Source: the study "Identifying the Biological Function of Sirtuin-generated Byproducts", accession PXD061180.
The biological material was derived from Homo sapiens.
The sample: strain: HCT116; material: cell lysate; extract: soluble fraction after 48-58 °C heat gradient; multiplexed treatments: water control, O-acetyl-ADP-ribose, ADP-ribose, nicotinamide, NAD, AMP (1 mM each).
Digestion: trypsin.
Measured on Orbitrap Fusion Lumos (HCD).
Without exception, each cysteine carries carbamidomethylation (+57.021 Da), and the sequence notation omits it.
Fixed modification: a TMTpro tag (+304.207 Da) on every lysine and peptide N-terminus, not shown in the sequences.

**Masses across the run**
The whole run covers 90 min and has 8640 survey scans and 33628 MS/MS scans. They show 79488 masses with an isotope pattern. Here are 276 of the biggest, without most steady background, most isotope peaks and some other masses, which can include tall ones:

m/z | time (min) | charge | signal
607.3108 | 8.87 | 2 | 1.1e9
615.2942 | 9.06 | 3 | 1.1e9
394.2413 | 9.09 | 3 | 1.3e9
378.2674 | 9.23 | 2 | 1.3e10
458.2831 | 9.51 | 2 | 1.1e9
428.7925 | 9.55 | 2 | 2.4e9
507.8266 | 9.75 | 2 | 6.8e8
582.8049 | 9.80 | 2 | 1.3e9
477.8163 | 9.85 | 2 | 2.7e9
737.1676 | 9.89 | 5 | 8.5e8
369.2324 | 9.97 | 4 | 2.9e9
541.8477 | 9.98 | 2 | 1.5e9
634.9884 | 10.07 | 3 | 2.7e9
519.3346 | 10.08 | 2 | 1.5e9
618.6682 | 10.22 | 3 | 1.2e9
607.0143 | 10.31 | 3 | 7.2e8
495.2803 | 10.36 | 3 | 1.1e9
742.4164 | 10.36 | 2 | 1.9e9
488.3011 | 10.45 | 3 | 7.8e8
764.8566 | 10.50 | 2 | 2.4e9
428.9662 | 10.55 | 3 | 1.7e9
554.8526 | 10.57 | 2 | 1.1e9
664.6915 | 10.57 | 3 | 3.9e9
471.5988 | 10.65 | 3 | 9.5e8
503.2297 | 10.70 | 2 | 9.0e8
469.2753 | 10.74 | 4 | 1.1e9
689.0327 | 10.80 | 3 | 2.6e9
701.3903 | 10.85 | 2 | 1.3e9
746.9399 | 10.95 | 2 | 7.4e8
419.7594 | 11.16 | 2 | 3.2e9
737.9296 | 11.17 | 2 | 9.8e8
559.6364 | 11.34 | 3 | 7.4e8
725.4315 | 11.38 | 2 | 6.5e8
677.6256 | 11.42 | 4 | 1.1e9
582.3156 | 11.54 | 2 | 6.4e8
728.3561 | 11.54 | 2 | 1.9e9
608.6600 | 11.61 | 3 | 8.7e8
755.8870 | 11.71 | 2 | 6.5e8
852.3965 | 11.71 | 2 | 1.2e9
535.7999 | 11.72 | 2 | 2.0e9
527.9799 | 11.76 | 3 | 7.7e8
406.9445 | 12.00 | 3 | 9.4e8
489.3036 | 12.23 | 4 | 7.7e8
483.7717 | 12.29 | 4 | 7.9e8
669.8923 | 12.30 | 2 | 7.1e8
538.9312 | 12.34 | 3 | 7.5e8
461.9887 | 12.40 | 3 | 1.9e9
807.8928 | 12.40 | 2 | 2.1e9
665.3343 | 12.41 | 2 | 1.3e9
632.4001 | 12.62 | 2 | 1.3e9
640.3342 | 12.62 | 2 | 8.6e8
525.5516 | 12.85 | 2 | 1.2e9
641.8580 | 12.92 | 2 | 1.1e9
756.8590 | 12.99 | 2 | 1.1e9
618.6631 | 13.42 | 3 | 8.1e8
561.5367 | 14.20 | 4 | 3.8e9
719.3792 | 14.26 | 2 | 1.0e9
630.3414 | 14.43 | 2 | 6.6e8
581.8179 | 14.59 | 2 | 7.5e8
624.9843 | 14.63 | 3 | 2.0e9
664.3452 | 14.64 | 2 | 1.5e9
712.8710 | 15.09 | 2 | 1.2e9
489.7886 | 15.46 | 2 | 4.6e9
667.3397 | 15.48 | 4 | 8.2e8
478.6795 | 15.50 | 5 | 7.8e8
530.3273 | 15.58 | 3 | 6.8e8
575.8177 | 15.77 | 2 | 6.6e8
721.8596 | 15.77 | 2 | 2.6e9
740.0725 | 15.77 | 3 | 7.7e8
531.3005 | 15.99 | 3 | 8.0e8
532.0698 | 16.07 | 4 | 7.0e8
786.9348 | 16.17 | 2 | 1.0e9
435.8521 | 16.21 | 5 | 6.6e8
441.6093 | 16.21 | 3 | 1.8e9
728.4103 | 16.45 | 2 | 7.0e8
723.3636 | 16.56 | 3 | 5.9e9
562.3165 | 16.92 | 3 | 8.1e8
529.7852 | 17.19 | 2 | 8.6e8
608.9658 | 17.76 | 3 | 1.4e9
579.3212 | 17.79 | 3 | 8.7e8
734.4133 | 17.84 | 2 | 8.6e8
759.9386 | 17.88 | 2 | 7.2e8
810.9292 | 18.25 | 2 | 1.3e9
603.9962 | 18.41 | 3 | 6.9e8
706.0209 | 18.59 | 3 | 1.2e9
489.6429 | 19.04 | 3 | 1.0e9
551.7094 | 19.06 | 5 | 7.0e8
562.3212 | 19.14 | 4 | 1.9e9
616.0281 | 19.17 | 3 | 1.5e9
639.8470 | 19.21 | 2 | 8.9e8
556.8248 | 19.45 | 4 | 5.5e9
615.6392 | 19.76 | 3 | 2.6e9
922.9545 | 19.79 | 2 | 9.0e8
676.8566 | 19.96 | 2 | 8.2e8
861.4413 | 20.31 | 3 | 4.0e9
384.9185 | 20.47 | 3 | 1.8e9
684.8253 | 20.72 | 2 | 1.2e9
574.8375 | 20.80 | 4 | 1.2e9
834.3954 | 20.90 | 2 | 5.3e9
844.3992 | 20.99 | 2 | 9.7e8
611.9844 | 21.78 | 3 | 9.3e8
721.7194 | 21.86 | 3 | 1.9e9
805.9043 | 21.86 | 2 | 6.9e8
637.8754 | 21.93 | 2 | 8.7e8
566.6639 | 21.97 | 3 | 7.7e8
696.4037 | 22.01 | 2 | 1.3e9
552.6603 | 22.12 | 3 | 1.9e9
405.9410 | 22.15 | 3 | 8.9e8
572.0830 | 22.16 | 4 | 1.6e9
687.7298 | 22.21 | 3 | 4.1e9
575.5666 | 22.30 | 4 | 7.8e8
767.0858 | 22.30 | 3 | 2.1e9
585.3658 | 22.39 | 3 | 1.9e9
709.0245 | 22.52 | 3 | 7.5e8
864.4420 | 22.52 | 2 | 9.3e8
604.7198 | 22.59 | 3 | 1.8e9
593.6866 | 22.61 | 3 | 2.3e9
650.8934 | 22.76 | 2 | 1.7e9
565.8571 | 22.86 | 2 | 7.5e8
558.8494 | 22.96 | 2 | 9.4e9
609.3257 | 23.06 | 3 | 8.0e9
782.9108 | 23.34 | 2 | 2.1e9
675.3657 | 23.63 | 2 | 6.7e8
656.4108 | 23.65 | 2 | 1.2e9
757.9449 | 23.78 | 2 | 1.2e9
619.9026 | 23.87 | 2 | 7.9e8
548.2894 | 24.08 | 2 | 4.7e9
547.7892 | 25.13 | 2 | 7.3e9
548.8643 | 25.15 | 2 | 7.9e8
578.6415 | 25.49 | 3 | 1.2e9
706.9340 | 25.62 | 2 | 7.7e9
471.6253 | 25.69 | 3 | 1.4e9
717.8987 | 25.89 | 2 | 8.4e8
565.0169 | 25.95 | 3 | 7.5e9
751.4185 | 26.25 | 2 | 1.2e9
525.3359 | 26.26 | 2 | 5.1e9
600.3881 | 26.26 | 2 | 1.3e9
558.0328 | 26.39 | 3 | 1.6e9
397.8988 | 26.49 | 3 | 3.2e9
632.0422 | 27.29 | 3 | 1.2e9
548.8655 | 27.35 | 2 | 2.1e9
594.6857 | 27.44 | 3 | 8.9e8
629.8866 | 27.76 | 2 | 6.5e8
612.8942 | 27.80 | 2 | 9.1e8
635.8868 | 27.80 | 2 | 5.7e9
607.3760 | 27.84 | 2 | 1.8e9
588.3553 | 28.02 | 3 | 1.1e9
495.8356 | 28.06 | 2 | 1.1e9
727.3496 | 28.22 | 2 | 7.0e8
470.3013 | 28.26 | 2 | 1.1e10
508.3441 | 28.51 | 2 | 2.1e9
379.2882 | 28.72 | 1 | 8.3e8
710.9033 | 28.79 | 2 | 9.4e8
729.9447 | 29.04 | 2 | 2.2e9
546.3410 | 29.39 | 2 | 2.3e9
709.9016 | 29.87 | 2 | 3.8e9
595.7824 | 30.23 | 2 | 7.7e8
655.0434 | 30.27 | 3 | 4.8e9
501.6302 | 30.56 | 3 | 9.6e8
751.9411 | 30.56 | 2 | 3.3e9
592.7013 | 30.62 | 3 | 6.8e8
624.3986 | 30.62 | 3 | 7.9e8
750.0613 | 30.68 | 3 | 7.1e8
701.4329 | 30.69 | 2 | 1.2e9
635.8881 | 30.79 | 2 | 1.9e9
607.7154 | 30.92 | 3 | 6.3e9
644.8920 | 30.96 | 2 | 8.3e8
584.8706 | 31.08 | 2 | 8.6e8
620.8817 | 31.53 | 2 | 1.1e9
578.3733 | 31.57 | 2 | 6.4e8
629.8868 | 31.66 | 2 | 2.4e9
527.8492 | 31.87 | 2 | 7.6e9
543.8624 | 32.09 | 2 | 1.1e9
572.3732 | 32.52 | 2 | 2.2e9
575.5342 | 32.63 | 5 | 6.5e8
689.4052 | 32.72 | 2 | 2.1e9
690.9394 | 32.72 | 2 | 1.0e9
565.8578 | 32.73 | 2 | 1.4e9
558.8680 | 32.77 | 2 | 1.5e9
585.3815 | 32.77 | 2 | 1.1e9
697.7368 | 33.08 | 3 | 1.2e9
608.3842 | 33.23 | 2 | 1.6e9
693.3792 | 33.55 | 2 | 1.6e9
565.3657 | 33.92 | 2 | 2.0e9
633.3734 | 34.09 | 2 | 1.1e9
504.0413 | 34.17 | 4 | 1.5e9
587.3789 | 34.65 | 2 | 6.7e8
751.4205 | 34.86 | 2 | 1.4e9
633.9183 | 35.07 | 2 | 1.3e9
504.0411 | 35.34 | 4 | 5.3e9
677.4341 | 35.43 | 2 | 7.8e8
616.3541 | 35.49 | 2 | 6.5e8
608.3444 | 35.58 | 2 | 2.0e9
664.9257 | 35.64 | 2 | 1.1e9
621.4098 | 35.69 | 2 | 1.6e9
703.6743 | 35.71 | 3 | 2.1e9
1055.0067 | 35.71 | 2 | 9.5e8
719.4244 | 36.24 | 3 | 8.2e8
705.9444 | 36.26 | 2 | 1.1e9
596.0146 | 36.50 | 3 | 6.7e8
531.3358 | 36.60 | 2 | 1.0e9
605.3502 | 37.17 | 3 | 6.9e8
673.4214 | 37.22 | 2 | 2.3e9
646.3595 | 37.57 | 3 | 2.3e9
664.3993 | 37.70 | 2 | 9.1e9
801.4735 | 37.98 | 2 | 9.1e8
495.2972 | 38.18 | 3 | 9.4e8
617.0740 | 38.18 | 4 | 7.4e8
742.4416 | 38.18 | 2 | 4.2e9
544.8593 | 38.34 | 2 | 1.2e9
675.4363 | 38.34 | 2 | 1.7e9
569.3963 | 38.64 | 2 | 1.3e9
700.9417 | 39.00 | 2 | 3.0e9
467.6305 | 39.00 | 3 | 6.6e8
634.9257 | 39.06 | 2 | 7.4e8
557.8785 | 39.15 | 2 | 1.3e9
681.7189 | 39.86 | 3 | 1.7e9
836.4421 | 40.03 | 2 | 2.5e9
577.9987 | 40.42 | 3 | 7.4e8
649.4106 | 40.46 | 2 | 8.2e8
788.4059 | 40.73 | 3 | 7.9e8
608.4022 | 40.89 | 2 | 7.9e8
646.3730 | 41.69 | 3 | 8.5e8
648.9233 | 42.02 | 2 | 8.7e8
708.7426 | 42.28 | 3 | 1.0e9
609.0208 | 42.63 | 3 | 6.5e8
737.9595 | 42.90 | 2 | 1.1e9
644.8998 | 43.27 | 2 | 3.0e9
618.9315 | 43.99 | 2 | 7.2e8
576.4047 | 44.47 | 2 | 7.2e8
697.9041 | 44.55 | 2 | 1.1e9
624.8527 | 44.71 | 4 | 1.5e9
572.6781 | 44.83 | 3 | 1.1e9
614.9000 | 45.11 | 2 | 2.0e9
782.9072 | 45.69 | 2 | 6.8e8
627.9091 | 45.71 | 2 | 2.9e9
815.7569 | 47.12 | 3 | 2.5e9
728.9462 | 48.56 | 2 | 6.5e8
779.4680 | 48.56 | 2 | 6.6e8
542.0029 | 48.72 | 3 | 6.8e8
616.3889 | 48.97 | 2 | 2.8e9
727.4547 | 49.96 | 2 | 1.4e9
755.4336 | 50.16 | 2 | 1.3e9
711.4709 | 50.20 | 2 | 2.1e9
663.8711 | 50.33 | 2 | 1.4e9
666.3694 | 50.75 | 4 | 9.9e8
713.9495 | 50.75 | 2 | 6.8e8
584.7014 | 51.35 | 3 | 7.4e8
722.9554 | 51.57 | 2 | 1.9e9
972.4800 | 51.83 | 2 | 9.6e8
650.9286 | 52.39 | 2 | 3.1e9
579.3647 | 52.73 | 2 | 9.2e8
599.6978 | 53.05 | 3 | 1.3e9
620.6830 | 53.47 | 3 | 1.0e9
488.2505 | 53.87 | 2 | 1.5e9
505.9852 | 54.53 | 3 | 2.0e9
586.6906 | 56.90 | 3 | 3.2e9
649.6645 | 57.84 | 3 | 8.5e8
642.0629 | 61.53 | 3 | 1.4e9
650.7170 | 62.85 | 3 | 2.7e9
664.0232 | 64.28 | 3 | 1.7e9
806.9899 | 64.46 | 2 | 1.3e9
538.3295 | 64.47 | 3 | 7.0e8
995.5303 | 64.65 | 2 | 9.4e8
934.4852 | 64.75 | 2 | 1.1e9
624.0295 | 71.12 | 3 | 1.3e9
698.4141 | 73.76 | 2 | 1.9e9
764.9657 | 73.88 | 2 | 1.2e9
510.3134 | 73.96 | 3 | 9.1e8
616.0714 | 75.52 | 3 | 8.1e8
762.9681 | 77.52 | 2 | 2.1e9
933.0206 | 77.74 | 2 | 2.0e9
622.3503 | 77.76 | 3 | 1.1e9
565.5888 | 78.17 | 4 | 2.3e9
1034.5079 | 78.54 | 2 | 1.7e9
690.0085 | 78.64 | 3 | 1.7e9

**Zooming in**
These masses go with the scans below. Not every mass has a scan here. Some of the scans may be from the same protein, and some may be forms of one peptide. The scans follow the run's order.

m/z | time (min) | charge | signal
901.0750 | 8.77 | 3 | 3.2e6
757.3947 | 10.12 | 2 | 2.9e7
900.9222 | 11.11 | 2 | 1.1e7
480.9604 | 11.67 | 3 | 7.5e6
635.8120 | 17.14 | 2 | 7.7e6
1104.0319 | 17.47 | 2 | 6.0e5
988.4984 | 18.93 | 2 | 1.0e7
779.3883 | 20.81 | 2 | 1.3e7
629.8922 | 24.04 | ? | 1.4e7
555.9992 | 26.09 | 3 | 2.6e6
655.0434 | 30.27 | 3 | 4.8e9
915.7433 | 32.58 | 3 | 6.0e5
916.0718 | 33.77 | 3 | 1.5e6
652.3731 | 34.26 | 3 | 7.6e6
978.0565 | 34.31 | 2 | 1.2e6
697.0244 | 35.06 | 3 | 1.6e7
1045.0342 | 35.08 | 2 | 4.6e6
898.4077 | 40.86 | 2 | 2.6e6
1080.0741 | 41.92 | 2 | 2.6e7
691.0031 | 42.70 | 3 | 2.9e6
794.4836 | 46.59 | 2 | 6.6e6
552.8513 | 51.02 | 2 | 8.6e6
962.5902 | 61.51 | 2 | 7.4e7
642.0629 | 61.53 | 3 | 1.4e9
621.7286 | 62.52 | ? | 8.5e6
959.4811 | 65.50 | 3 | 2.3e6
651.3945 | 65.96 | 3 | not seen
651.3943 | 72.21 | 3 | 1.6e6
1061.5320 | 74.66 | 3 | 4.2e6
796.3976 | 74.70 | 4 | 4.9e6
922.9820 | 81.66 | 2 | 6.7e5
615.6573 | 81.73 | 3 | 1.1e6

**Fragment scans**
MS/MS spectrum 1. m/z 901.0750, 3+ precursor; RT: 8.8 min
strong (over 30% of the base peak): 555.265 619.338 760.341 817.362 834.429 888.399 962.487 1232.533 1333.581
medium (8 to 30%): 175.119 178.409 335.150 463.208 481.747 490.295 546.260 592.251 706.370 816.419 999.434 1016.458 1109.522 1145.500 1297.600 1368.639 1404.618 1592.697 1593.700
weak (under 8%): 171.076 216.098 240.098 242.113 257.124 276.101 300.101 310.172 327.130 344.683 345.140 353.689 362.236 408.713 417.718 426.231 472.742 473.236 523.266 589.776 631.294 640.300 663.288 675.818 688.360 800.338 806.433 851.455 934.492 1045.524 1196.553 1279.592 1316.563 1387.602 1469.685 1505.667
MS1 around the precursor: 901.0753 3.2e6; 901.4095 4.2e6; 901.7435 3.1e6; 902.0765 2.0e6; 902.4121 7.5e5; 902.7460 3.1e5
Fragment matches: 175.119 (y1 +R) | 335.150 (y2 +C) | 463.208 (y3 +Q) | 592.251 (y4 +E) | 663.288 (y5 +A) | 760.341 (y6 +P) | 817.362 (y7 +G) | 888.399 (y8 +A) | 1016.458 (y9 +Q) | 1145.500 (y10 +E) | 1232.533 (y11 +S) | 1333.581 (y12 +T) | 1404.618 (y13 +A) | 1505.667 (y14 +T) | 1592.697 (y15 +S) | 362.236 (b1 +G) | 490.295 (b2 +Q) | 619.338 (b3 +E) | 706.370 (b4 +S) | 834.429 (b5 +Q) | 962.487 (b6 +Q) | 1109.522 (b7 +M(+15.99)) | 1196.553 (b8 +S) | 1297.600 (b9 +T) | 1368.639 (b10 +A) | 1469.685 (b11 +T) | 800.338 (y7-NH3) | 999.434 (y9-NH3) | 1316.563 (y12-NH3) | 1387.602 (y13-NH3) | 688.360 (b4-H2O) | 816.419 (b5-H2O) | 1045.524 (b7-CH4SO) | 1279.592 (b9-H2O) | 806.433 (a5) | 934.492 (a6) | 216.098 (SQ internal) | 257.124 (QQ internal) | 276.101 (QM(+15.99) internal) | 327.130 (QES-H2O internal) | 345.140 (QES internal) | 1593.700 (y15 M+1)
Possible peptides:
1) GQESQQM(+15.99)STATSEQAGPAEQCR 0.99

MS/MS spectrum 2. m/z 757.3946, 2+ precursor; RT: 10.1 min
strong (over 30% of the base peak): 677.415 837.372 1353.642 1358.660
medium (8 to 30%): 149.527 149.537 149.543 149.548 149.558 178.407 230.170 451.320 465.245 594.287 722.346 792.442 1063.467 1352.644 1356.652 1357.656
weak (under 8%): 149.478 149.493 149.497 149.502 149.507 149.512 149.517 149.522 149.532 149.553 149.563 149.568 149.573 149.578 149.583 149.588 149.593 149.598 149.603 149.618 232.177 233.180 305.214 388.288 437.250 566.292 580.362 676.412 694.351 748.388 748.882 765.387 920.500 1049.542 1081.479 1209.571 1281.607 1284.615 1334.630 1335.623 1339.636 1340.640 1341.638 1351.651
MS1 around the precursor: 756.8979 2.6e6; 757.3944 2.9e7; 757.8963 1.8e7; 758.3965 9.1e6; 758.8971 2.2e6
Fragment matches: 451.320 (y1 +K) | 580.362 (y2 +E) | 677.415 (y3 +P) | 792.442 (y4 +D) | 920.500 (y5 +Q) | 1049.542 (y6 +E) | 465.245 (b1 +C) | 594.287 (b2 +E) | 722.346 (b3 +Q) | 837.372 (b4 +D) | 1063.467 (b6 +PE) | 437.250 (a1) | 566.292 (a2) | 694.351 (a3) | 748.388 (precursor-H2O^2) | 748.882 (precursor-NH3^2) | 305.214 (intact tag)
Possible peptides:
1) CEQDPEK 0.99

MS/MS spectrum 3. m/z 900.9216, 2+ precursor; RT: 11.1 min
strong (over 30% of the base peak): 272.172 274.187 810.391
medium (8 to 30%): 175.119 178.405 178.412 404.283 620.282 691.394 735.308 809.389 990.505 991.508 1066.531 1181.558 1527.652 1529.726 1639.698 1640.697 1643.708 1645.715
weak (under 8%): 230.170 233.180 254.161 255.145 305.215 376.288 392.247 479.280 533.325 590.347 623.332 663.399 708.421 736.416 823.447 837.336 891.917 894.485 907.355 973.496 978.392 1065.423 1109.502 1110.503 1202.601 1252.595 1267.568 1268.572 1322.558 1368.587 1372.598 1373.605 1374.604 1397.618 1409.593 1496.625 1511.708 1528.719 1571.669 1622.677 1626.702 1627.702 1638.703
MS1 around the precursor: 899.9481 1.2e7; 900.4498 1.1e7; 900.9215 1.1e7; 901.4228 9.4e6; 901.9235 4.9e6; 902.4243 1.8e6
Fragment matches: 175.119 (y1 +R) | 274.187 (y2 +V) | 620.282 (y5 +ACD) | 735.308 (y6 +D) | 907.355 (y8 +GD) | 978.392 (y9 +A) | 1065.423 (y10 +S) | 1322.558 (y13 +GSL) | 1409.593 (y14 +S) | 392.247 (b1 +S) | 479.280 (b2 +S) | 623.332 (b4 +GS) | 736.416 (b5 +L) | 823.447 (b6 +S) | 894.485 (b7 +A) | 1066.531 (b9 +GD) | 1181.558 (b10 +D) | 1252.595 (b11 +A) | 1527.652 (b13 +CD) | 708.421 (a5) | 891.917 (precursor-H2O^2) | 305.215 (intact tag)
Possible peptides:
1) SSGSLSAGDDACDVR 0.99

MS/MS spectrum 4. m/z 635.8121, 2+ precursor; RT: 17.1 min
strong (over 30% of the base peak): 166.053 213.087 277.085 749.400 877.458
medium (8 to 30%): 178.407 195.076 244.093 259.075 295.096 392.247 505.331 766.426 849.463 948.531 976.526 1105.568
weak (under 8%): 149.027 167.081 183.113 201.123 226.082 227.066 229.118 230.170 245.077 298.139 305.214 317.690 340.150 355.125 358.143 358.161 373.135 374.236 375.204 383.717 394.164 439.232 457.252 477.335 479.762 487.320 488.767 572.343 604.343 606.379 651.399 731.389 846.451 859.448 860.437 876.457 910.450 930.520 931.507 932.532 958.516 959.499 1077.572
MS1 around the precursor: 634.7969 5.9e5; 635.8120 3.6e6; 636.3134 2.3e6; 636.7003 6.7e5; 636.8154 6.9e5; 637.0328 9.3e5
Fragment matches: no assignments
Possible peptides: unknown

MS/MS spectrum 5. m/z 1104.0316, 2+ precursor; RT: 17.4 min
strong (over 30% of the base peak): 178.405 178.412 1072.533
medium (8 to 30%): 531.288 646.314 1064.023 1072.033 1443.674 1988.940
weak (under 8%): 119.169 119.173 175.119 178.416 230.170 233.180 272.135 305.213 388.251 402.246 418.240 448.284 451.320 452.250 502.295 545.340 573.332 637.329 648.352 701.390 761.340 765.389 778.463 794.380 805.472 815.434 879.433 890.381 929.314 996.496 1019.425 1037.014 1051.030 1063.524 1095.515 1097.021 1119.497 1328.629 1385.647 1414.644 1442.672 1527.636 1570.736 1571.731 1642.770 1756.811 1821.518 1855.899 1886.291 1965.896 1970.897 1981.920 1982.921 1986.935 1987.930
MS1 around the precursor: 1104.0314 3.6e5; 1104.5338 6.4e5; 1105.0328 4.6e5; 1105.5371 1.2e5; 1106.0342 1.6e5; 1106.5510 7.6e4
Fragment matches: 175.119 (y1 +R) | 402.246 (y3 +IN) | 531.288 (y4 +E) | 646.314 (y5 +D) | 761.340 (y6 +D) | 890.381 (y7 +E) | 1019.425 (y8 +E) | 1328.629 (y11 +PIV) | 1385.647 (y12 +G) | 1442.672 (y13 +G) | 1570.736 (y14 +Q) | 452.250 (b1 +M(+15.99)) | 637.329 (b3 +NA) | 765.389 (b4 +Q) | 879.433 (b6 +GG) | 272.135 (y2-NH3) | 502.295 (b2-CH4SO) | 573.332 (b3-CH4SO) | 701.390 (b4-CH4SO) | 815.434 (b6-CH4SO) | 1072.533 (b8-NH3) | 1072.033 (precursor-CH4SO^2) | 1095.515 (precursor-NH3^2) | 305.213 (intact tag) | 1571.731 (y14 M+1)
Possible peptides:
1) M(+15.99)NAQGGPIVEEDDEINR 0.99

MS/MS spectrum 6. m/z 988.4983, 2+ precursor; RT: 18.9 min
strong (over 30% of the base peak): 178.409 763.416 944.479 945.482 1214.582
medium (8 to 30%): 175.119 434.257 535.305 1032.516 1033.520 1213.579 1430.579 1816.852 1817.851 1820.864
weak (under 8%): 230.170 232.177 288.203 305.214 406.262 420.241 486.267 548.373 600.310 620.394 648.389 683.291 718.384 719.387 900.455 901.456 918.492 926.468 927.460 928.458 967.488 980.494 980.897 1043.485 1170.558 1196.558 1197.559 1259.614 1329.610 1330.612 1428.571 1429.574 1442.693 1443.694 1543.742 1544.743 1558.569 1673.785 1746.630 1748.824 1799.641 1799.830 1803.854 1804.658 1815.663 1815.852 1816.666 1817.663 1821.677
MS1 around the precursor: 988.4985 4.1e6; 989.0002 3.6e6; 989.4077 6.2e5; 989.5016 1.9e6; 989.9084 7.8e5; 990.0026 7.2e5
Fragment matches: 175.119 (y1 +R) | 288.203 (y2 +I) | 718.384 (y6) | 944.479 (y8 +PE) | 1213.579 (y11 +PGD) | 434.257 (b1 +E) | 535.305 (b2 +T) | 648.389 (b3 +L) | 763.416 (b4 +D) | 1032.516 (b7 +PGD) | 486.267 (y4-NH3) | 600.310 (y5-NH3) | 926.468 (y8-H2O) | 927.460 (y8-NH3) | 1196.558 (y11-NH3) | 406.262 (a1) | 620.394 (a3) | 305.214 (intact tag) | 928.458 (y8-NH3 M+1)
Possible peptides:
1) ETLDPGDPETNNTIR 0.99

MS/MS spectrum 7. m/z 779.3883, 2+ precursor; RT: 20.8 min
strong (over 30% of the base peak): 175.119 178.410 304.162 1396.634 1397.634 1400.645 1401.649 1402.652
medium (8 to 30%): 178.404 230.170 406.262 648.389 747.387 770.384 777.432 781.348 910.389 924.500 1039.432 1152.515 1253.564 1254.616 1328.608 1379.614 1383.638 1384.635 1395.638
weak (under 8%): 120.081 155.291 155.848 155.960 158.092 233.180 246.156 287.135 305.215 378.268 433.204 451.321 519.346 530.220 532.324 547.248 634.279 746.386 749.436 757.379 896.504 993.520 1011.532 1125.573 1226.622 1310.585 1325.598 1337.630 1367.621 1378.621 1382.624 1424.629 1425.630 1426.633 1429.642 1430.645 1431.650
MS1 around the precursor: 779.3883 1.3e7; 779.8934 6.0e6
Fragment matches: 175.119 (y1 +R) | 304.162 (y2 +E) | 433.204 (y3 +E) | 547.248 (y4 +N) | 634.279 (y5 +S) | 781.348 (y6 +F) | 910.389 (y7 +E) | 1039.432 (y8 +E) | 1152.515 (y9 +L) | 406.262 (b1 +T) | 519.346 (b2 +L) | 648.389 (b3 +E) | 777.432 (b4 +E) | 924.500 (b5 +F) | 1011.532 (b6 +S) | 1125.573 (b7 +N) | 1254.616 (b8 +E) | 158.092 (y1-NH3) | 287.135 (y2-NH3) | 530.220 (y4-NH3) | 993.520 (b6-H2O) | 378.268 (a1) | 749.436 (a4) | 896.504 (a5) | 1226.622 (a8) | 770.384 (precursor-H2O^2) | 120.081 (imm. F) | 305.215 (intact tag)
Possible peptides:
1) TLEEFSNEER 0.99

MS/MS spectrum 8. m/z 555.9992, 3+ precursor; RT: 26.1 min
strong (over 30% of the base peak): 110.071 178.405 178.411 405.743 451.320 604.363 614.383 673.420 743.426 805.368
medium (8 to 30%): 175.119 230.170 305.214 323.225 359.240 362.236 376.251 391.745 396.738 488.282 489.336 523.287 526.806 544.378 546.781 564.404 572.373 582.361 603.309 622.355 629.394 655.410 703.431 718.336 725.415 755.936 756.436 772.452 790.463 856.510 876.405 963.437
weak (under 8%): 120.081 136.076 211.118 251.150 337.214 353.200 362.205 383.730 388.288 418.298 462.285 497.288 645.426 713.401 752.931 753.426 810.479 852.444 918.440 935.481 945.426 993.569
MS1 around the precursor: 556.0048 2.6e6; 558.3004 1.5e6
Fragment matches: 451.320 (y1 +K) | 614.383 (y2 +Y) | 743.426 (y3 +E) | 856.510 (y4 +L) | 993.569 (y5 +H) | 497.288 (y5^2) | 362.236 (b1 +G) | 572.373 (b3 +PI) | 673.420 (b4 +T) | 810.479 (b5 +H) | 405.743 (b5^2) | 462.285 (b6^2 +L) | 526.806 (b7^2 +E) | 725.415 (y3-H2O) | 488.282 (y5-H2O^2) | 655.410 (b4-H2O) | 396.738 (b5-H2O^2) | 544.378 (a3) | 645.426 (a4) | 251.150 (HL internal) | 110.071 (imm. H) | 136.076 (imm. Y) | 305.214 (intact tag)
Possible peptides:
1) GPITHLEYK 0.99

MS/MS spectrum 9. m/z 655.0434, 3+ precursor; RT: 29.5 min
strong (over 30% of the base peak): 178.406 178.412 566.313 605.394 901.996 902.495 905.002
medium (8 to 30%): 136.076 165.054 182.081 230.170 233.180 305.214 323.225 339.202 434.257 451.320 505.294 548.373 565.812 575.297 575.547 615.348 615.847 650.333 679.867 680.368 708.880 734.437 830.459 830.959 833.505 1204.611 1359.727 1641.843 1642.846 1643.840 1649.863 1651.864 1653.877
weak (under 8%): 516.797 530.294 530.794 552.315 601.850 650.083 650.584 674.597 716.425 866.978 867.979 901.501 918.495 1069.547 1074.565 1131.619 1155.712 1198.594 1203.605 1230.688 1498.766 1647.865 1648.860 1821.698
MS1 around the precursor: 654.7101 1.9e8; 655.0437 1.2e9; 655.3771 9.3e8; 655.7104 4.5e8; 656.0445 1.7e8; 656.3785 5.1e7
Fragment matches: 451.320 (y1 +K) | 548.373 (y2 +P) | 605.394 (y3 +G) | 716.425 (y4-NH3) | 305.214 (intact tag)
Possible peptides:
1) GSSGLPGSP(+15.99)GIQGPK 0.20
2) GSSGLP(+15.99)GSPGIQGPK 0.15

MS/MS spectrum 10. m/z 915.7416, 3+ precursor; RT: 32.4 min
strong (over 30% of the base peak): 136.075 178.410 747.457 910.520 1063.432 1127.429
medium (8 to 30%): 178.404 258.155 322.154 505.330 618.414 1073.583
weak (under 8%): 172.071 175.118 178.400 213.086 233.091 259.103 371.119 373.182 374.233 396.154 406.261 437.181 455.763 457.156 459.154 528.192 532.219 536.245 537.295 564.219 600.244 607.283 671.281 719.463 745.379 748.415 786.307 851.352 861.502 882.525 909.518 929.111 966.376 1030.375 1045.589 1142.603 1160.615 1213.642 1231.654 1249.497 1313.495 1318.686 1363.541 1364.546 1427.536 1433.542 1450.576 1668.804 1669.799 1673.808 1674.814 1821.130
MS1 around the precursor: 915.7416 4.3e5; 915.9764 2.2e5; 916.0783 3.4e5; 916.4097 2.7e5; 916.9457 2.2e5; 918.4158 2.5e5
Fragment matches: 175.118 (y1 +R) | 322.154 (y2 +M(+15.99)) | 437.181 (y3 +D) | 600.244 (y4 +Y) | 671.281 (y5 +A) | 786.307 (y6 +D) | 1030.375 (y8 +DE) | 1127.429 (y9 +P) | 564.219 (y9^2) | 1313.495 (y11 +GE) | 1427.536 (y12 +N) | 406.261 (b1 +T) | 505.330 (b2 +V) | 618.414 (b3 +I) | 747.457 (b4 +E) | 910.520 (b5 +Y) | 1073.583 (b6 +Y) | 1160.615 (b7 +S) | 1231.654 (b8 +A) | 1318.686 (b9 +S) | 258.155 (y2-CH4SO) | 373.182 (y3-CH4SO) | 536.245 (y4-CH4SO) | 607.283 (y5-CH4SO) | 851.352 (y7-CH4SO) | 966.376 (y8-CH4SO) | 1063.432 (y9-CH4SO) | 532.219 (y9-CH4SO^2) | 1249.497 (y11-CH4SO) | 1363.541 (y12-CH4SO) | 1450.576 (y13-CH4SO) | 1142.603 (b7-H2O) | 1213.642 (b8-H2O) | 719.463 (a4) | 882.525 (a5) | 1045.589 (a6) | 172.071 (NG internal) | 213.086 (PD internal) | 259.103 (SNG internal) | 457.156 (PDED internal) | 528.192 (PDEDA internal) | 136.075 (imm. Y) | 1364.546 (y12-CH4SO M+1)
Possible peptides:
1) TVIEYYSASNGEPDEDAYDM(+15.99)R 0.99

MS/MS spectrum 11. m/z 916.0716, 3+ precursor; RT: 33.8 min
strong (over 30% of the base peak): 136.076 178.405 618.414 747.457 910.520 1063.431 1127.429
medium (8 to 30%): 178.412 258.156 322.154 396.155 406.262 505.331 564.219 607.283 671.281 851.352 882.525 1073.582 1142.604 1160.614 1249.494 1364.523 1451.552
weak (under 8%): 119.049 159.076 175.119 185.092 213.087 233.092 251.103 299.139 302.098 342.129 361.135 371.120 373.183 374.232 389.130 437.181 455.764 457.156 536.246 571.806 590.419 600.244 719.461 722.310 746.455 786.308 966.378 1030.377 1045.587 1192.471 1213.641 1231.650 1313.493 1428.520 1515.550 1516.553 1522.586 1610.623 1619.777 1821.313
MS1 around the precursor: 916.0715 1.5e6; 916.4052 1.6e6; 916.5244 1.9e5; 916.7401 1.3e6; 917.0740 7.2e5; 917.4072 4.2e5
Against scan 10, the neutral mass is about 0.99 Da heavier. Recurring here: that scan's y3, y4, y5, y6, y8, y9, y9^2 and y11. Moved by the same mass: scan 10's y12 to 1428.520.
Fragment matches: 175.119 (y1 +R) | 322.154 (y2 +M(+15.99)) | 437.181 (y3 +D) | 600.244 (y4 +Y) | 671.281 (y5 +A) | 786.308 (y6 +D) | 1030.377 (y8 +DE) | 1127.429 (y9 +P) | 564.219 (y9^2) | 1313.493 (y11 +GE) | 1428.520 (y12 +N(+0.98)) | 1515.550 (y13 +S) | 406.262 (b1 +T) | 505.331 (b2 +V) | 618.414 (b3 +I) | 747.457 (b4 +E) | 910.520 (b5 +Y) | 1073.582 (b6 +Y) | 1160.614 (b7 +S) | 1231.650 (b8 +A) | 1619.777 (b12) | 258.156 (y2-CH4SO) | 373.183 (y3-CH4SO) | 536.246 (y4-CH4SO) | 607.283 (y5-CH4SO) | 722.310 (y6-CH4SO) | 851.352 (y7-CH4SO) | 966.378 (y8-CH4SO) | 1063.431 (y9-CH4SO) | 1192.471 (y10-CH4SO) | 1249.494 (y11-CH4SO) | 1364.523 (y12-CH4SO) | 1451.552 (y13-CH4SO) | 1522.586 (y14-CH4SO) | 1142.604 (b7-H2O) | 1213.641 (b8-H2O) | 590.419 (a3) | 719.461 (a4) | 882.525 (a5) | 1045.587 (a6) | 159.076 (SA internal) | 185.092 (PD-CO internal) | 213.087 (PD internal) | 233.092 (YS-H2O internal) | 251.103 (YS internal) | 302.098 (N(+0.98)GE internal) | 342.129 (EPD internal) | 361.135 (SASN(+0.98) internal) | 389.130 (SN(+0.98)GE internal) | 457.156 (PDED internal) | 136.076 (imm. Y) | 1516.553 (y13 M+1)
Possible peptides:
1) TVIEYYSASN(+0.98)GEPDEDAYDM(+15.99)R 0.99

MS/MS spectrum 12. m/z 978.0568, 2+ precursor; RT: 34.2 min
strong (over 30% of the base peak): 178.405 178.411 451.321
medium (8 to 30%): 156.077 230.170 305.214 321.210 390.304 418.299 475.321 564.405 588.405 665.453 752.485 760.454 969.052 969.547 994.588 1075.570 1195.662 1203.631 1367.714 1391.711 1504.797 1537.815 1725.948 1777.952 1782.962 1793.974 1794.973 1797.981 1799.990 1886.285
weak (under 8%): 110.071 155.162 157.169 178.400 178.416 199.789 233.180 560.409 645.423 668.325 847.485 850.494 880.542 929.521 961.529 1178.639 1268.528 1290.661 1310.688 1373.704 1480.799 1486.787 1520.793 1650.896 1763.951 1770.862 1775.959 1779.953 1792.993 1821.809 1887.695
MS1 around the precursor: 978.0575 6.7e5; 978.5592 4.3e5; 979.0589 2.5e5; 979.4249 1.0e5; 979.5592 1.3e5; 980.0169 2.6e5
Fragment matches: 451.321 (y1 +K) | 564.405 (y2 +L) | 665.453 (y3 +T) | 752.485 (y4 +S) | 880.542 (y5 +Q) | 994.588 (y6 +N) | 1195.662 (y8 +SN) | 1310.688 (y9 +D) | 1367.714 (y10 +G) | 1480.799 (y11 +L) | 1537.815 (y12 +G) | 418.299 (b1 +L) | 475.321 (b2 +G) | 588.405 (b3 +L) | 645.423 (b4 +G) | 760.454 (b5 +D) | 847.485 (b6 +S) | 961.529 (b7 +N) | 1075.570 (b8 +N) | 1203.631 (b9 +Q) | 1290.661 (b10 +S) | 1391.711 (b11 +T) | 1504.797 (b12 +L) | 1178.639 (y8-NH3) | 1520.793 (y12-NH3) | 1373.704 (b11-H2O) | 1486.787 (b12-H2O) | 390.304 (a1) | 560.409 (a3) | 969.052 (precursor-H2O^2) | 969.547 (precursor-NH3^2) | 305.214 (intact tag)
Possible peptides:
1) LGLGDSNNQSTLK 0.99

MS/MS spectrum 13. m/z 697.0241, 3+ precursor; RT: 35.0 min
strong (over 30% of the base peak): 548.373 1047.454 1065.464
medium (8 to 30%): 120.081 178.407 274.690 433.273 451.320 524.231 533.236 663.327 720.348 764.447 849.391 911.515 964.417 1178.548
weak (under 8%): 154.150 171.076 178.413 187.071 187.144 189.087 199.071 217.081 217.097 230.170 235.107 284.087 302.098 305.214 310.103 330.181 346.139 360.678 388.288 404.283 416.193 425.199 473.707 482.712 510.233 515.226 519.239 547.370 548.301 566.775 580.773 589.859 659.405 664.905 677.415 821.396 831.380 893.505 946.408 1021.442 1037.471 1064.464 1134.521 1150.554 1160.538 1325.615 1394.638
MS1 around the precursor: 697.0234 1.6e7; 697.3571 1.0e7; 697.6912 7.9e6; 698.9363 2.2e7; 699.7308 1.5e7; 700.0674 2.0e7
Fragment matches: 451.320 (y1 +K) | 548.373 (y2 +P) | 274.690 (y2^2) | 677.415 (y3 +E) | 764.447 (y4 +S) | 911.515 (y5 +F) | 433.273 (b1 +Q) | 548.301 (b2 +D) | 663.327 (b3 +D) | 720.348 (b4 +G) | 849.391 (b5 +E) | 964.417 (b6 +D) | 1065.464 (b7 +T) | 1178.548 (b8 +L) | 1325.615 (b9 +F) | 659.405 (y3-H2O) | 893.505 (y5-H2O) | 831.380 (b5-H2O) | 946.408 (b6-H2O) | 1047.454 (b7-H2O) | 1160.538 (b8-H2O) | 1394.638 (b10-H2O) | 821.396 (a5) | 1037.471 (a7) | 1150.554 (a8) | 187.071 (GE internal) | 189.087 (DT-CO internal) | 199.071 (DT-H2O internal) | 217.081 (DT internal) | 217.097 (FS-H2O internal) | 235.107 (FS internal) | 284.087 (DGE-H2O internal) | 302.098 (DGE internal) | 120.081 (imm. F) | 305.214 (intact tag)
Possible peptides:
1) QDDGEDTLFSEPK 0.99

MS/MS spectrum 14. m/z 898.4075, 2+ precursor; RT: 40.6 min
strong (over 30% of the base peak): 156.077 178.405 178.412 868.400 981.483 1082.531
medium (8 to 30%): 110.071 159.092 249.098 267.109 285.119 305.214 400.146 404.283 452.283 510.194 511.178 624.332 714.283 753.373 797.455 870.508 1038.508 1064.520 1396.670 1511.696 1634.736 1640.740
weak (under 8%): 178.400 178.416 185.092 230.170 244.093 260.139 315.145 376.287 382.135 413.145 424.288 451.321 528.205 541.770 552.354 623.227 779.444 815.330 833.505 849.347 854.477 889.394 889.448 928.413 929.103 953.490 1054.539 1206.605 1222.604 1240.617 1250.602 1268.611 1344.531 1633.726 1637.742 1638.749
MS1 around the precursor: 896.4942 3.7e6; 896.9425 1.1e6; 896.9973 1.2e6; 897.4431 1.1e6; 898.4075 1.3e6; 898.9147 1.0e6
Fragment matches: 156.077 (y1 +H) | 285.119 (y2 +E) | 400.146 (y3 +D) | 528.205 (y4 +Q) | 714.283 (y5 +W) | 815.330 (y6 +T) | 928.413 (y7 +L) | 1344.531 (y11) | 452.283 (b1 +F) | 624.332 (b3 +GD) | 753.373 (b4 +E) | 868.400 (b5 +D) | 981.483 (b6 +L) | 1082.531 (b7 +T) | 1268.611 (b8 +W) | 1396.670 (b9 +Q) | 1511.696 (b10 +D) | 1640.740 (b11 +E) | 267.109 (y2-H2O) | 382.135 (y3-H2O) | 510.194 (y4-H2O) | 511.178 (y4-NH3) | 1064.520 (b7-H2O) | 1250.602 (b8-H2O) | 424.288 (a1) | 953.490 (a6) | 1054.539 (a7) | 1240.617 (a8) | 244.093 (QD internal) | 315.145 (WQ internal) | 110.071 (imm. H) | 159.092 (imm. W) | 305.214 (intact tag)
Possible peptides:
1) FGDEDLTWQDEH 0.99

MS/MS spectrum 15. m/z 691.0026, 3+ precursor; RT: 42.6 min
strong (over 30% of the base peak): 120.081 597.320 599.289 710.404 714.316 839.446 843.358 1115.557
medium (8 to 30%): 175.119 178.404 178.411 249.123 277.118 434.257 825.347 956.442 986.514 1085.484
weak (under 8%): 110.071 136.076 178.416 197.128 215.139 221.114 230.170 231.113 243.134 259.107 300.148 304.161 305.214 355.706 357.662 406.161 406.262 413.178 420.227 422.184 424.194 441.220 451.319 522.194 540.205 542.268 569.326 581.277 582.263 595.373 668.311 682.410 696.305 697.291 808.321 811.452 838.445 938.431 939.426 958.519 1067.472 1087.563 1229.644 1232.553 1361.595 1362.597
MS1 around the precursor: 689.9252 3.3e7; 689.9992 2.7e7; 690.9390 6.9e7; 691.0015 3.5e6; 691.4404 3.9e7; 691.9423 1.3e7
Fragment matches: 175.119 (y1 +R) | 304.161 (y2 +E) | 441.220 (y3 +H) | 221.114 (y3^2) | 542.268 (y4 +T) | 599.289 (y5 +G) | 300.148 (y5^2) | 714.316 (y6 +N(+0.98)) | 357.662 (y6^2) | 843.358 (y7 +E) | 422.184 (y7^2) | 956.442 (y8 +I) | 1085.484 (y9 +E) | 1232.553 (y10 +F) | 1361.595 (y11 +E) | 434.257 (b1 +E) | 597.320 (b2 +Y) | 710.404 (b3 +L) | 839.446 (b4 +E) | 986.514 (b5 +F) | 1115.557 (b6 +E) | 424.194 (y3-NH3) | 581.277 (y5-H2O) | 582.263 (y5-NH3) | 696.305 (y6-H2O) | 697.291 (y6-NH3) | 825.347 (y7-H2O) | 413.178 (y7-H2O^2) | 938.431 (y8-H2O) | 1067.472 (y9-H2O) | 406.262 (a1) | 569.326 (a2) | 682.410 (a3) | 811.452 (a4) | 958.519 (a5) | 1087.563 (a6) | 215.139 (LE-CO internal) | 243.134 (LE internal) | 249.123 (EF-CO internal) | 259.107 (EF-H2O internal) | 277.118 (EF internal) | 406.161 (EFE internal) | 110.071 (imm. H) | 120.081 (imm. F) | 136.076 (imm. Y) | 305.214 (intact tag) | 939.426 (y8-H2O M+1) | 1362.597 (y11 M+1)
Possible peptides:
1) EYLEFEIEN(+0.98)GTHER 0.99

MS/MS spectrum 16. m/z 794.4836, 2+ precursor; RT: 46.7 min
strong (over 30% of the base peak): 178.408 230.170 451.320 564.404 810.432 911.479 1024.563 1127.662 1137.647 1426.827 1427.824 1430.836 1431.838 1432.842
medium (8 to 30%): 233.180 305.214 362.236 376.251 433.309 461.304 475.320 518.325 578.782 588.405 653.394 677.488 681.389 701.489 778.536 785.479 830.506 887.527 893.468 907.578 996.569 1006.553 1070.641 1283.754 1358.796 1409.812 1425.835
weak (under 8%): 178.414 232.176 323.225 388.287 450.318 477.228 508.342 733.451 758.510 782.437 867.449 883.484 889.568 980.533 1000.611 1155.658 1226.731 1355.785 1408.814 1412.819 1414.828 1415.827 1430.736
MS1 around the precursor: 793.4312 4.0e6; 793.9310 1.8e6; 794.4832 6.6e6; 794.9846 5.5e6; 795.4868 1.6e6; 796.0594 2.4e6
Fragment matches: 451.320 (y1 +K) | 564.404 (y2 +L) | 677.488 (y3 +I) | 778.536 (y4 +T) | 907.578 (y5 +E) | 1070.641 (y6 +Y) | 1127.662 (y7 +G) | 1226.731 (y8 +V) | 362.236 (b1 +G) | 461.304 (b2 +V) | 518.325 (b3 +G) | 681.389 (b4 +Y) | 810.432 (b5 +E) | 911.479 (b6 +T) | 1024.563 (b7 +I) | 1137.647 (b8 +L) | 889.568 (y5-H2O) | 893.468 (b6-H2O) | 1006.553 (b7-H2O) | 433.309 (a2) | 653.394 (a4) | 782.437 (a5) | 883.484 (a6) | 996.569 (a7) | 785.479 (precursor-H2O^2) | 305.214 (intact tag)
Possible peptides:
1) GVGYETILK 0.99

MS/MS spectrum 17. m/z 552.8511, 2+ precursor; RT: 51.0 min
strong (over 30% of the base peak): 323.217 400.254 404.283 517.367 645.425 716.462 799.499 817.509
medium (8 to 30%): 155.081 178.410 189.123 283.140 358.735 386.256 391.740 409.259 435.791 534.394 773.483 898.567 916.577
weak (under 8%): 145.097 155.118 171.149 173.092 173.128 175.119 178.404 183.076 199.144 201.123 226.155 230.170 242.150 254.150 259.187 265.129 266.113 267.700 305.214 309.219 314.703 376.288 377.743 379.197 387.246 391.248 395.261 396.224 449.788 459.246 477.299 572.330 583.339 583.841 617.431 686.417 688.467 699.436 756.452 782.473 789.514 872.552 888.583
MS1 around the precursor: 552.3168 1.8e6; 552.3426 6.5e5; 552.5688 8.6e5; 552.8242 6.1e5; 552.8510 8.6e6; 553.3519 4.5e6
Fragment matches: 189.123 (y2 +VA) | 404.283 (b1 +V) | 517.367 (b2 +L) | 645.425 (b3 +Q) | 716.462 (b4 +A) | 817.509 (b5 +T) | 916.577 (b6 +V) | 699.436 (b4-NH3) | 799.499 (b5-H2O) | 898.567 (b6-H2O) | 376.288 (a1) | 617.431 (a3) | 688.467 (a4) | 789.514 (a5) | 888.583 (a6) | 145.097 (AT-CO internal) | 155.081 (AT-H2O internal) | 171.149 (VV-CO internal) | 173.092 (AT internal) | 173.128 (TV-CO internal) | 199.144 (VV internal) | 201.123 (TV internal) | 242.150 (LQ internal) | 305.214 (intact tag)
Possible peptides:
1) VLQATVVA 0.99

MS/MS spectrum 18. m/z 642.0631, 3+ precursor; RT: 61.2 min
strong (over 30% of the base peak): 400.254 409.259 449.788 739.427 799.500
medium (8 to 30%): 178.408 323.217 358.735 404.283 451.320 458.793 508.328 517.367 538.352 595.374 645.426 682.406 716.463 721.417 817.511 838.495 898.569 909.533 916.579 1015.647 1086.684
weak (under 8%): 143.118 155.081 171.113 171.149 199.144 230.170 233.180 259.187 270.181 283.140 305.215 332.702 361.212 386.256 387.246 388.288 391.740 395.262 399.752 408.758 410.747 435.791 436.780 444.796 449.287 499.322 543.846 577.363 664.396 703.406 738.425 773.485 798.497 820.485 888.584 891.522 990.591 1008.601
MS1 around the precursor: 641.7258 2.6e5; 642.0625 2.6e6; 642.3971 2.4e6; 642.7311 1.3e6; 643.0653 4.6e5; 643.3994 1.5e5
Relative to scan 17, the neutral mass is about 819.48 Da heavier. Shared peaks include that scan's b1, b2, b3, b4, b5 and b6. Shifted by that mass: that scan's y2 to 1008.601 (y8 here).
Fragment matches: 451.320 (y1 +K) | 538.352 (y2 +S) | 595.374 (y3 +G) | 682.406 (y4 +S) | 739.427 (y5 +G) | 838.495 (y6 +V) | 909.533 (y7 +A) | 1008.601 (y8 +V) | 404.283 (b1 +V) | 517.367 (b2 +L) | 645.426 (b3 +Q) | 716.463 (b4 +A) | 817.511 (b5 +T) | 916.579 (b6 +V) | 1015.647 (b7 +V) | 1086.684 (b8 +A) | 577.363 (y3-H2O) | 664.396 (y4-H2O) | 332.702 (y4-H2O^2) | 721.417 (y5-H2O) | 361.212 (y5-H2O^2) | 820.485 (y6-H2O) | 410.747 (y6-H2O^2) | 891.522 (y7-H2O) | 990.591 (y8-H2O) | 799.500 (b5-H2O) | 898.569 (b6-H2O) | 888.584 (a6) | 143.118 (VA-CO internal) | 171.113 (VA internal) | 171.149 (VV-CO internal) | 199.144 (VV internal) | 270.181 (VVA internal) | 305.215 (intact tag)
Possible peptides:
1) VLQATVVAVGSGSK 0.99

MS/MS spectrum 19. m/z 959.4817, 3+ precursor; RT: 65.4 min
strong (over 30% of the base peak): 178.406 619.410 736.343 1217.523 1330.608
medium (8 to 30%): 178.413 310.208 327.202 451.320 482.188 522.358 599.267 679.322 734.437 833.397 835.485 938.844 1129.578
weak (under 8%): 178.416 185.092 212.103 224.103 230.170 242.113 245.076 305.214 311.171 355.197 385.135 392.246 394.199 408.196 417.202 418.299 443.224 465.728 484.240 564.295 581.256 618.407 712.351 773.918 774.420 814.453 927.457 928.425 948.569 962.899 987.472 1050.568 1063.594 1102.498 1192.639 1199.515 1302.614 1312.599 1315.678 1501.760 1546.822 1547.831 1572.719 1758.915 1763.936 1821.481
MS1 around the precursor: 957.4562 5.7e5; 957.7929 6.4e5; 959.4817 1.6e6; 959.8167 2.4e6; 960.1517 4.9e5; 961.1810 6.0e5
Fragment matches: 451.320 (y1 +K) | 522.358 (y2 +A) | 619.410 (y3 +P) | 310.208 (y3^2) | 734.437 (y4 +D) | 835.485 (y5 +T) | 948.569 (y6 +I) | 1063.594 (y7 +D) | 1192.639 (y8 +E) | 1546.822 (y12) | 773.918 (y12^2) | 392.246 (b1 +S) | 564.295 (b3 +GD) | 679.322 (b4 +D) | 736.343 (b5 +G) | 833.397 (b6 +P) | 987.472 (b8 +PG) | 1102.498 (b9 +D) | 1217.523 (b10 +D) | 1330.608 (b11 +L) | 1199.515 (b10-H2O) | 1312.599 (b11-H2O) | 1302.614 (a11) | 185.092 (PS internal) | 224.103 (PSG-H2O internal) | 242.113 (PSG internal) | 245.076 (ED internal) | 355.197 (LPSG internal) | 385.135 (DDGP internal) | 482.188 (PPGDD internal) | 484.240 (PSGIE internal) | 599.267 (PSGIED internal) | 305.214 (intact tag) | 774.420 (y12^2 M+1) | 1547.831 (y12 M+1)
Possible peptides:
1) SGDDGPPGDDLPSGIEDITDPAK 0.99

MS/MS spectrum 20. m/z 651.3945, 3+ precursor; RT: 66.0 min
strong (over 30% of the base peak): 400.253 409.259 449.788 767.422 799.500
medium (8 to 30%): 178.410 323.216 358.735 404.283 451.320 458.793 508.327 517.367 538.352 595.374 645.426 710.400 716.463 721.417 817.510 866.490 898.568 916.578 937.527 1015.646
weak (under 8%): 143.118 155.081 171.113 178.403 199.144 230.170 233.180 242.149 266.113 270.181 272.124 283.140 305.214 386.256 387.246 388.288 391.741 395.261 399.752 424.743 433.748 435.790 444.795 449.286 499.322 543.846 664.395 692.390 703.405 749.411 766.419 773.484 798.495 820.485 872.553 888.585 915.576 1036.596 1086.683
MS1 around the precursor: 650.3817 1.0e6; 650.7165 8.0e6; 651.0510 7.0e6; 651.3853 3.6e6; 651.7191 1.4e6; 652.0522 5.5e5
Relative to scan 18, this peptide measures about 27.99 Da heavier. The peaks in common include that scan's b4, b5, b6, b7, b8, y1, y2 and y3. Shifted by that mass: scan 18's y4 to 710.400, y5 to 767.422, y6 to 866.490, y7 to 937.527, y8 to 1036.596.
Fragment matches: 451.320 (y1 +K) | 538.352 (y2 +S) | 595.374 (y3 +G) | 710.400 (y4 +S(+27.99)) | 767.422 (y5 +G) | 866.490 (y6 +V) | 433.748 (y6^2) | 937.527 (y7 +A) | 1036.596 (y8 +V) | 404.283 (b1 +V) | 517.367 (b2 +L) | 645.426 (b3 +Q) | 716.463 (b4 +A) | 817.510 (b5 +T) | 916.578 (b6 +V) | 1015.646 (b7 +V) | 1086.683 (b8 +A) | 692.390 (y4-H2O) | 749.411 (y5-H2O) | 424.743 (y6-H2O^2) | 799.500 (b5-H2O) | 898.568 (b6-H2O) | 888.585 (a6) | 143.118 (VA-CO internal) | 171.113 (VA internal) | 199.144 (VV internal) | 242.149 (LQ internal) | 270.181 (VVA internal) | 272.124 (VGS(+27.99) internal) | 305.214 (intact tag)
Possible peptides:
1) VLQATVVAVGS(+27.99)GSK 0.90

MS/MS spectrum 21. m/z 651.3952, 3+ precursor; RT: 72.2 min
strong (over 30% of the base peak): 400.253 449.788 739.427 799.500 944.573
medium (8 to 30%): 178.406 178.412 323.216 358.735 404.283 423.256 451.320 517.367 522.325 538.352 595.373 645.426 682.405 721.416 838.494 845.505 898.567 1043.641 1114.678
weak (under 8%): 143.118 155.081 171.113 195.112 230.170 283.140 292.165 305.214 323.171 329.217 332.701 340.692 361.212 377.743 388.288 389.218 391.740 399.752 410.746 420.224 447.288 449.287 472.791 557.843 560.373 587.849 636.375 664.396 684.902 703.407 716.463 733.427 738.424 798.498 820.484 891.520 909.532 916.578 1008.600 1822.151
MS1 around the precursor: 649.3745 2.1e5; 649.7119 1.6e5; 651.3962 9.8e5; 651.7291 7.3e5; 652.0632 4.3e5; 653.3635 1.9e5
Same precursor as scan 20, but 6 min later. A modification may sit on another residue here, which would move the fragments between the two sites. Shared peaks include that scan's b1, b2, b3, b4, y1, y2 and y3.
Fragment matches: 451.320 (y1 +K) | 538.352 (y2 +S) | 595.373 (y3 +G) | 682.405 (y4 +S) | 739.427 (y5 +G) | 838.494 (y6 +V) | 909.532 (y7 +A) | 1008.600 (y8 +V) | 404.283 (b1 +V) | 517.367 (b2 +L) | 645.426 (b3 +Q) | 716.463 (b4 +A) | 845.505 (b5 +T(+27.99)) | 944.573 (b6 +V) | 1043.641 (b7 +V) | 1114.678 (b8 +A) | 664.396 (y4-H2O) | 332.701 (y4-H2O^2) | 721.416 (y5-H2O) | 361.212 (y5-H2O^2) | 820.484 (y6-H2O) | 410.746 (y6-H2O^2) | 891.520 (y7-H2O) | 916.578 (a6) | 143.118 (VA-CO internal) | 171.113 (VA internal) | 305.214 (intact tag)
Possible peptides:
1) VLQAT(+27.99)VVAVGSGSK 0.90

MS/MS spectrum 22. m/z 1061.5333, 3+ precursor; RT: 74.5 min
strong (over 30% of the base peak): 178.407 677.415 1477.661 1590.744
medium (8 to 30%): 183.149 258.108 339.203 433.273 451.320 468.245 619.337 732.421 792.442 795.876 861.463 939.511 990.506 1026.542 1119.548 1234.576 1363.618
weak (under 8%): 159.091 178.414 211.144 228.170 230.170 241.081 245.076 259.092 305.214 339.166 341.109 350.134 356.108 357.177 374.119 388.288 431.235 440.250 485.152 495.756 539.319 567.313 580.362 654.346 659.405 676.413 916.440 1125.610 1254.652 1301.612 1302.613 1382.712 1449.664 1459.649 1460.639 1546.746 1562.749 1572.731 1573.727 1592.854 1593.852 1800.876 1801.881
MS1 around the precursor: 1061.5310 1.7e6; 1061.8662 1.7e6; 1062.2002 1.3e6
Fragment matches: 451.320 (y1 +K) | 580.362 (y2 +E) | 677.415 (y3 +P) | 792.442 (y4 +D) | 939.511 (y5 +F) | 1026.542 (y6 +S) | 1125.610 (y7 +V) | 1254.652 (y8 +E) | 1382.712 (y9 +Q) | 1592.854 (y11 +PI) | 433.273 (b1 +Q) | 619.337 (b3 +GE) | 732.421 (b4 +L) | 861.463 (b5 +E) | 990.506 (b6 +E) | 1119.548 (b7 +E) | 1234.576 (b8 +D) | 1363.618 (b9 +E) | 1477.661 (b10 +N) | 1590.744 (b11 +L) | 1800.876 (b13 +PI) | 659.405 (y3-H2O) | 1459.649 (b10-H2O) | 1460.639 (b10-NH3) | 1572.731 (b11-H2O) | 1573.727 (b11-NH3) | 1449.664 (a10) | 1562.749 (a11) | 183.149 (LP-CO internal) | 211.144 (LP internal) | 241.081 (EE-H2O internal) | 245.076 (ED internal) | 258.108 (QE internal) | 259.092 (EE internal) | 339.166 (ENL-H2O internal) | 339.203 (PIQ internal) | 350.134 (SFD internal) | 356.108 (EED-H2O internal) | 357.177 (ENL internal) | 374.119 (EED internal) | 468.245 (PIQE internal) | 567.313 (PIQEV internal) | 654.346 (PIQEVS internal) | 305.214 (intact tag) | 1593.852 (y11 M+1) | 1801.881 (b13 M+1)
Possible peptides:
1) QGELEEEDENLPIQEVSFDPEK 0.99

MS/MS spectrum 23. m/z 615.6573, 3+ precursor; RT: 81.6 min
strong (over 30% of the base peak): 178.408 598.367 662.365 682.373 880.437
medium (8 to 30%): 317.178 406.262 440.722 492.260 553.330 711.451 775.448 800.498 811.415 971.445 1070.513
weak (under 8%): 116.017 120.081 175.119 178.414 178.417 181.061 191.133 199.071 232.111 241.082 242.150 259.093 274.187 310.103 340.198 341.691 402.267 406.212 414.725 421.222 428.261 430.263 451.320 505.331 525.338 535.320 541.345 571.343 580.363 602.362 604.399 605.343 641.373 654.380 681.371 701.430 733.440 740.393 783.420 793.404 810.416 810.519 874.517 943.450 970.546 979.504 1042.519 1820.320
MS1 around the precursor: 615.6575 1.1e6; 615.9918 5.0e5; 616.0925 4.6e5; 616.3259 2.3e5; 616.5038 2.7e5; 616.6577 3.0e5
Fragment matches: 175.119 (y1 +R) | 274.187 (y2 +V) | 421.222 (y3 +M(+15.99)) | 492.260 (y4 +A) | 605.343 (y5 +L) | 662.365 (y6 +G) | 775.448 (y7 +L) | 874.517 (y8 +V) | 406.262 (b1 +T) | 553.330 (b2 +F) | 682.373 (b3 +E) | 811.415 (b4 +E) | 971.445 (b5 +C) | 1070.513 (b6 +V) | 428.261 (y4-CH4SO) | 541.345 (y5-CH4SO) | 598.367 (y6-CH4SO) | 711.451 (y7-CH4SO) | 810.519 (y8-CH4SO) | 970.546 (y9-CH4SO) | 535.320 (b2-H2O) | 793.404 (b4-H2O) | 525.338 (a2) | 654.380 (a3) | 783.420 (a4) | 943.450 (a5) | 1042.519 (a6) | 241.082 (EE-H2O internal) | 242.150 (GLA internal) | 259.093 (EE internal) | 120.081 (imm. F)
Possible peptides:
1) TFEECVLGLAM(+15.99)VR 0.99

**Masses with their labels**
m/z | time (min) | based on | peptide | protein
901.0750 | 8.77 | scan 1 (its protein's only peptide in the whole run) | GQESQQM(+15.99)STATSEQAGPAEQCR | BACH1 (rests on one peptide)
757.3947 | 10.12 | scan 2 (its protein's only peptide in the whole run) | CEQDPEK | EXOC8 (rests on one peptide)
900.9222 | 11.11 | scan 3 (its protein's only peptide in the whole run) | SSGSLSAGDDACDVR | MARS2 (rests on one peptide)
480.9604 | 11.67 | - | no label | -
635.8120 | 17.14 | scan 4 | no label | -
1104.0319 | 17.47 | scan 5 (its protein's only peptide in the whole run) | M(+15.99)NAQGGPIVEEDDEINR | HERPUD1 (rests on one peptide)
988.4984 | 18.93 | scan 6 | ETLDPGDPETNNTIR | PRPF39
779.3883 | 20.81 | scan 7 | TLEEFSNEER | HERC1
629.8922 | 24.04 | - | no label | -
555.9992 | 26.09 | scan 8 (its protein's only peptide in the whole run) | GPITHLEYK | AP5M1 (rests on one peptide)
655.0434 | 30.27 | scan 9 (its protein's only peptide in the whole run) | GSSGLPGSP(+15.99)GIQGPK (only a guess) | COL24A1, if the peptide is right (rests on one peptide)
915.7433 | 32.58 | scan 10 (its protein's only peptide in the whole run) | TVIEYYSASNGEPDEDAYDM(+15.99)R | NAA20 (rests on one peptide)
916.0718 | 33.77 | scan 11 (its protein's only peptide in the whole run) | TVIEYYSASN(+0.98)GEPDEDAYDM(+15.99)R | NAA20 (rests on one peptide)
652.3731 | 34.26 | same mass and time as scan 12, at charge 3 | LGLGDSNNQSTLK | HERC1
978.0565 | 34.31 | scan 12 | LGLGDSNNQSTLK | HERC1
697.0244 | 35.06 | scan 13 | QDDGEDTLFSEPK | C1orf198
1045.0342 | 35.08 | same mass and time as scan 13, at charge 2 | QDDGEDTLFSEPK | C1orf198
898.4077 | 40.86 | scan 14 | FGDEDLTWQDEH | C1orf198
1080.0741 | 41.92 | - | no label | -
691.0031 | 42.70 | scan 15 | EYLEFEIEN(+0.98)GTHER | PRPF39
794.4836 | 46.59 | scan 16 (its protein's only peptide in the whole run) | GVGYETILK | GPRC5C (rests on one peptide)
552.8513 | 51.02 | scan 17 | VLQATVVA | HSPE1
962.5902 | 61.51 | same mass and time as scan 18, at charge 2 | VLQATVVAVGSGSK | HSPE1
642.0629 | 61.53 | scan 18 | VLQATVVAVGSGSK | HSPE1
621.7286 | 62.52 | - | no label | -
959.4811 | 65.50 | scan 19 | SGDDGPPGDDLPSGIEDITDPAK | PRPF39
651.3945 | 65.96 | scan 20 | VLQATVVAVGS(+27.99)GSK | HSPE1
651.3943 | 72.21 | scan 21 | VLQAT(+27.99)VVAVGSGSK | HSPE1
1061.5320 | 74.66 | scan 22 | QGELEEEDENLPIQEVSFDPEK | HERC1
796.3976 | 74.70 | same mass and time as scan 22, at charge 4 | QGELEEEDENLPIQEVSFDPEK | HERC1
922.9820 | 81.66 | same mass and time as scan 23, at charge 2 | TFEECVLGLAM(+15.99)VR | PRPF39
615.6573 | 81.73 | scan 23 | TFEECVLGLAM(+15.99)VR | PRPF39

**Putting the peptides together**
- Scans 6, 15, 19 and 23: 4 peptides of Pre-mRNA-processing factor 39 (PRPF39, Q86UA1). These scans cover residues 175-189, 279-301, 358-371 and 446-458 of its 669 residues.
- Scans 7, 12 and 22: 3 peptides of Probable E3 ubiquitin-protein ligase HERC1 (HERC1, Q15751). These scans cover residues 435-447, 2018-2039 and 4760-4769 of its 4861 residues.
- Scans 13 and 14: 2 peptides of Uncharacterized protein C1orf198 (C1orf198, Q9H425). These scans cover residues 108-119 and 294-306 of its 327 residues.
- Scans 17, 18, 20 and 21: 2 peptides of 10 kDa heat shock protein, mitochondrial (HSPE1, P61604). These scans cover residues 41-54 of its 102 residues.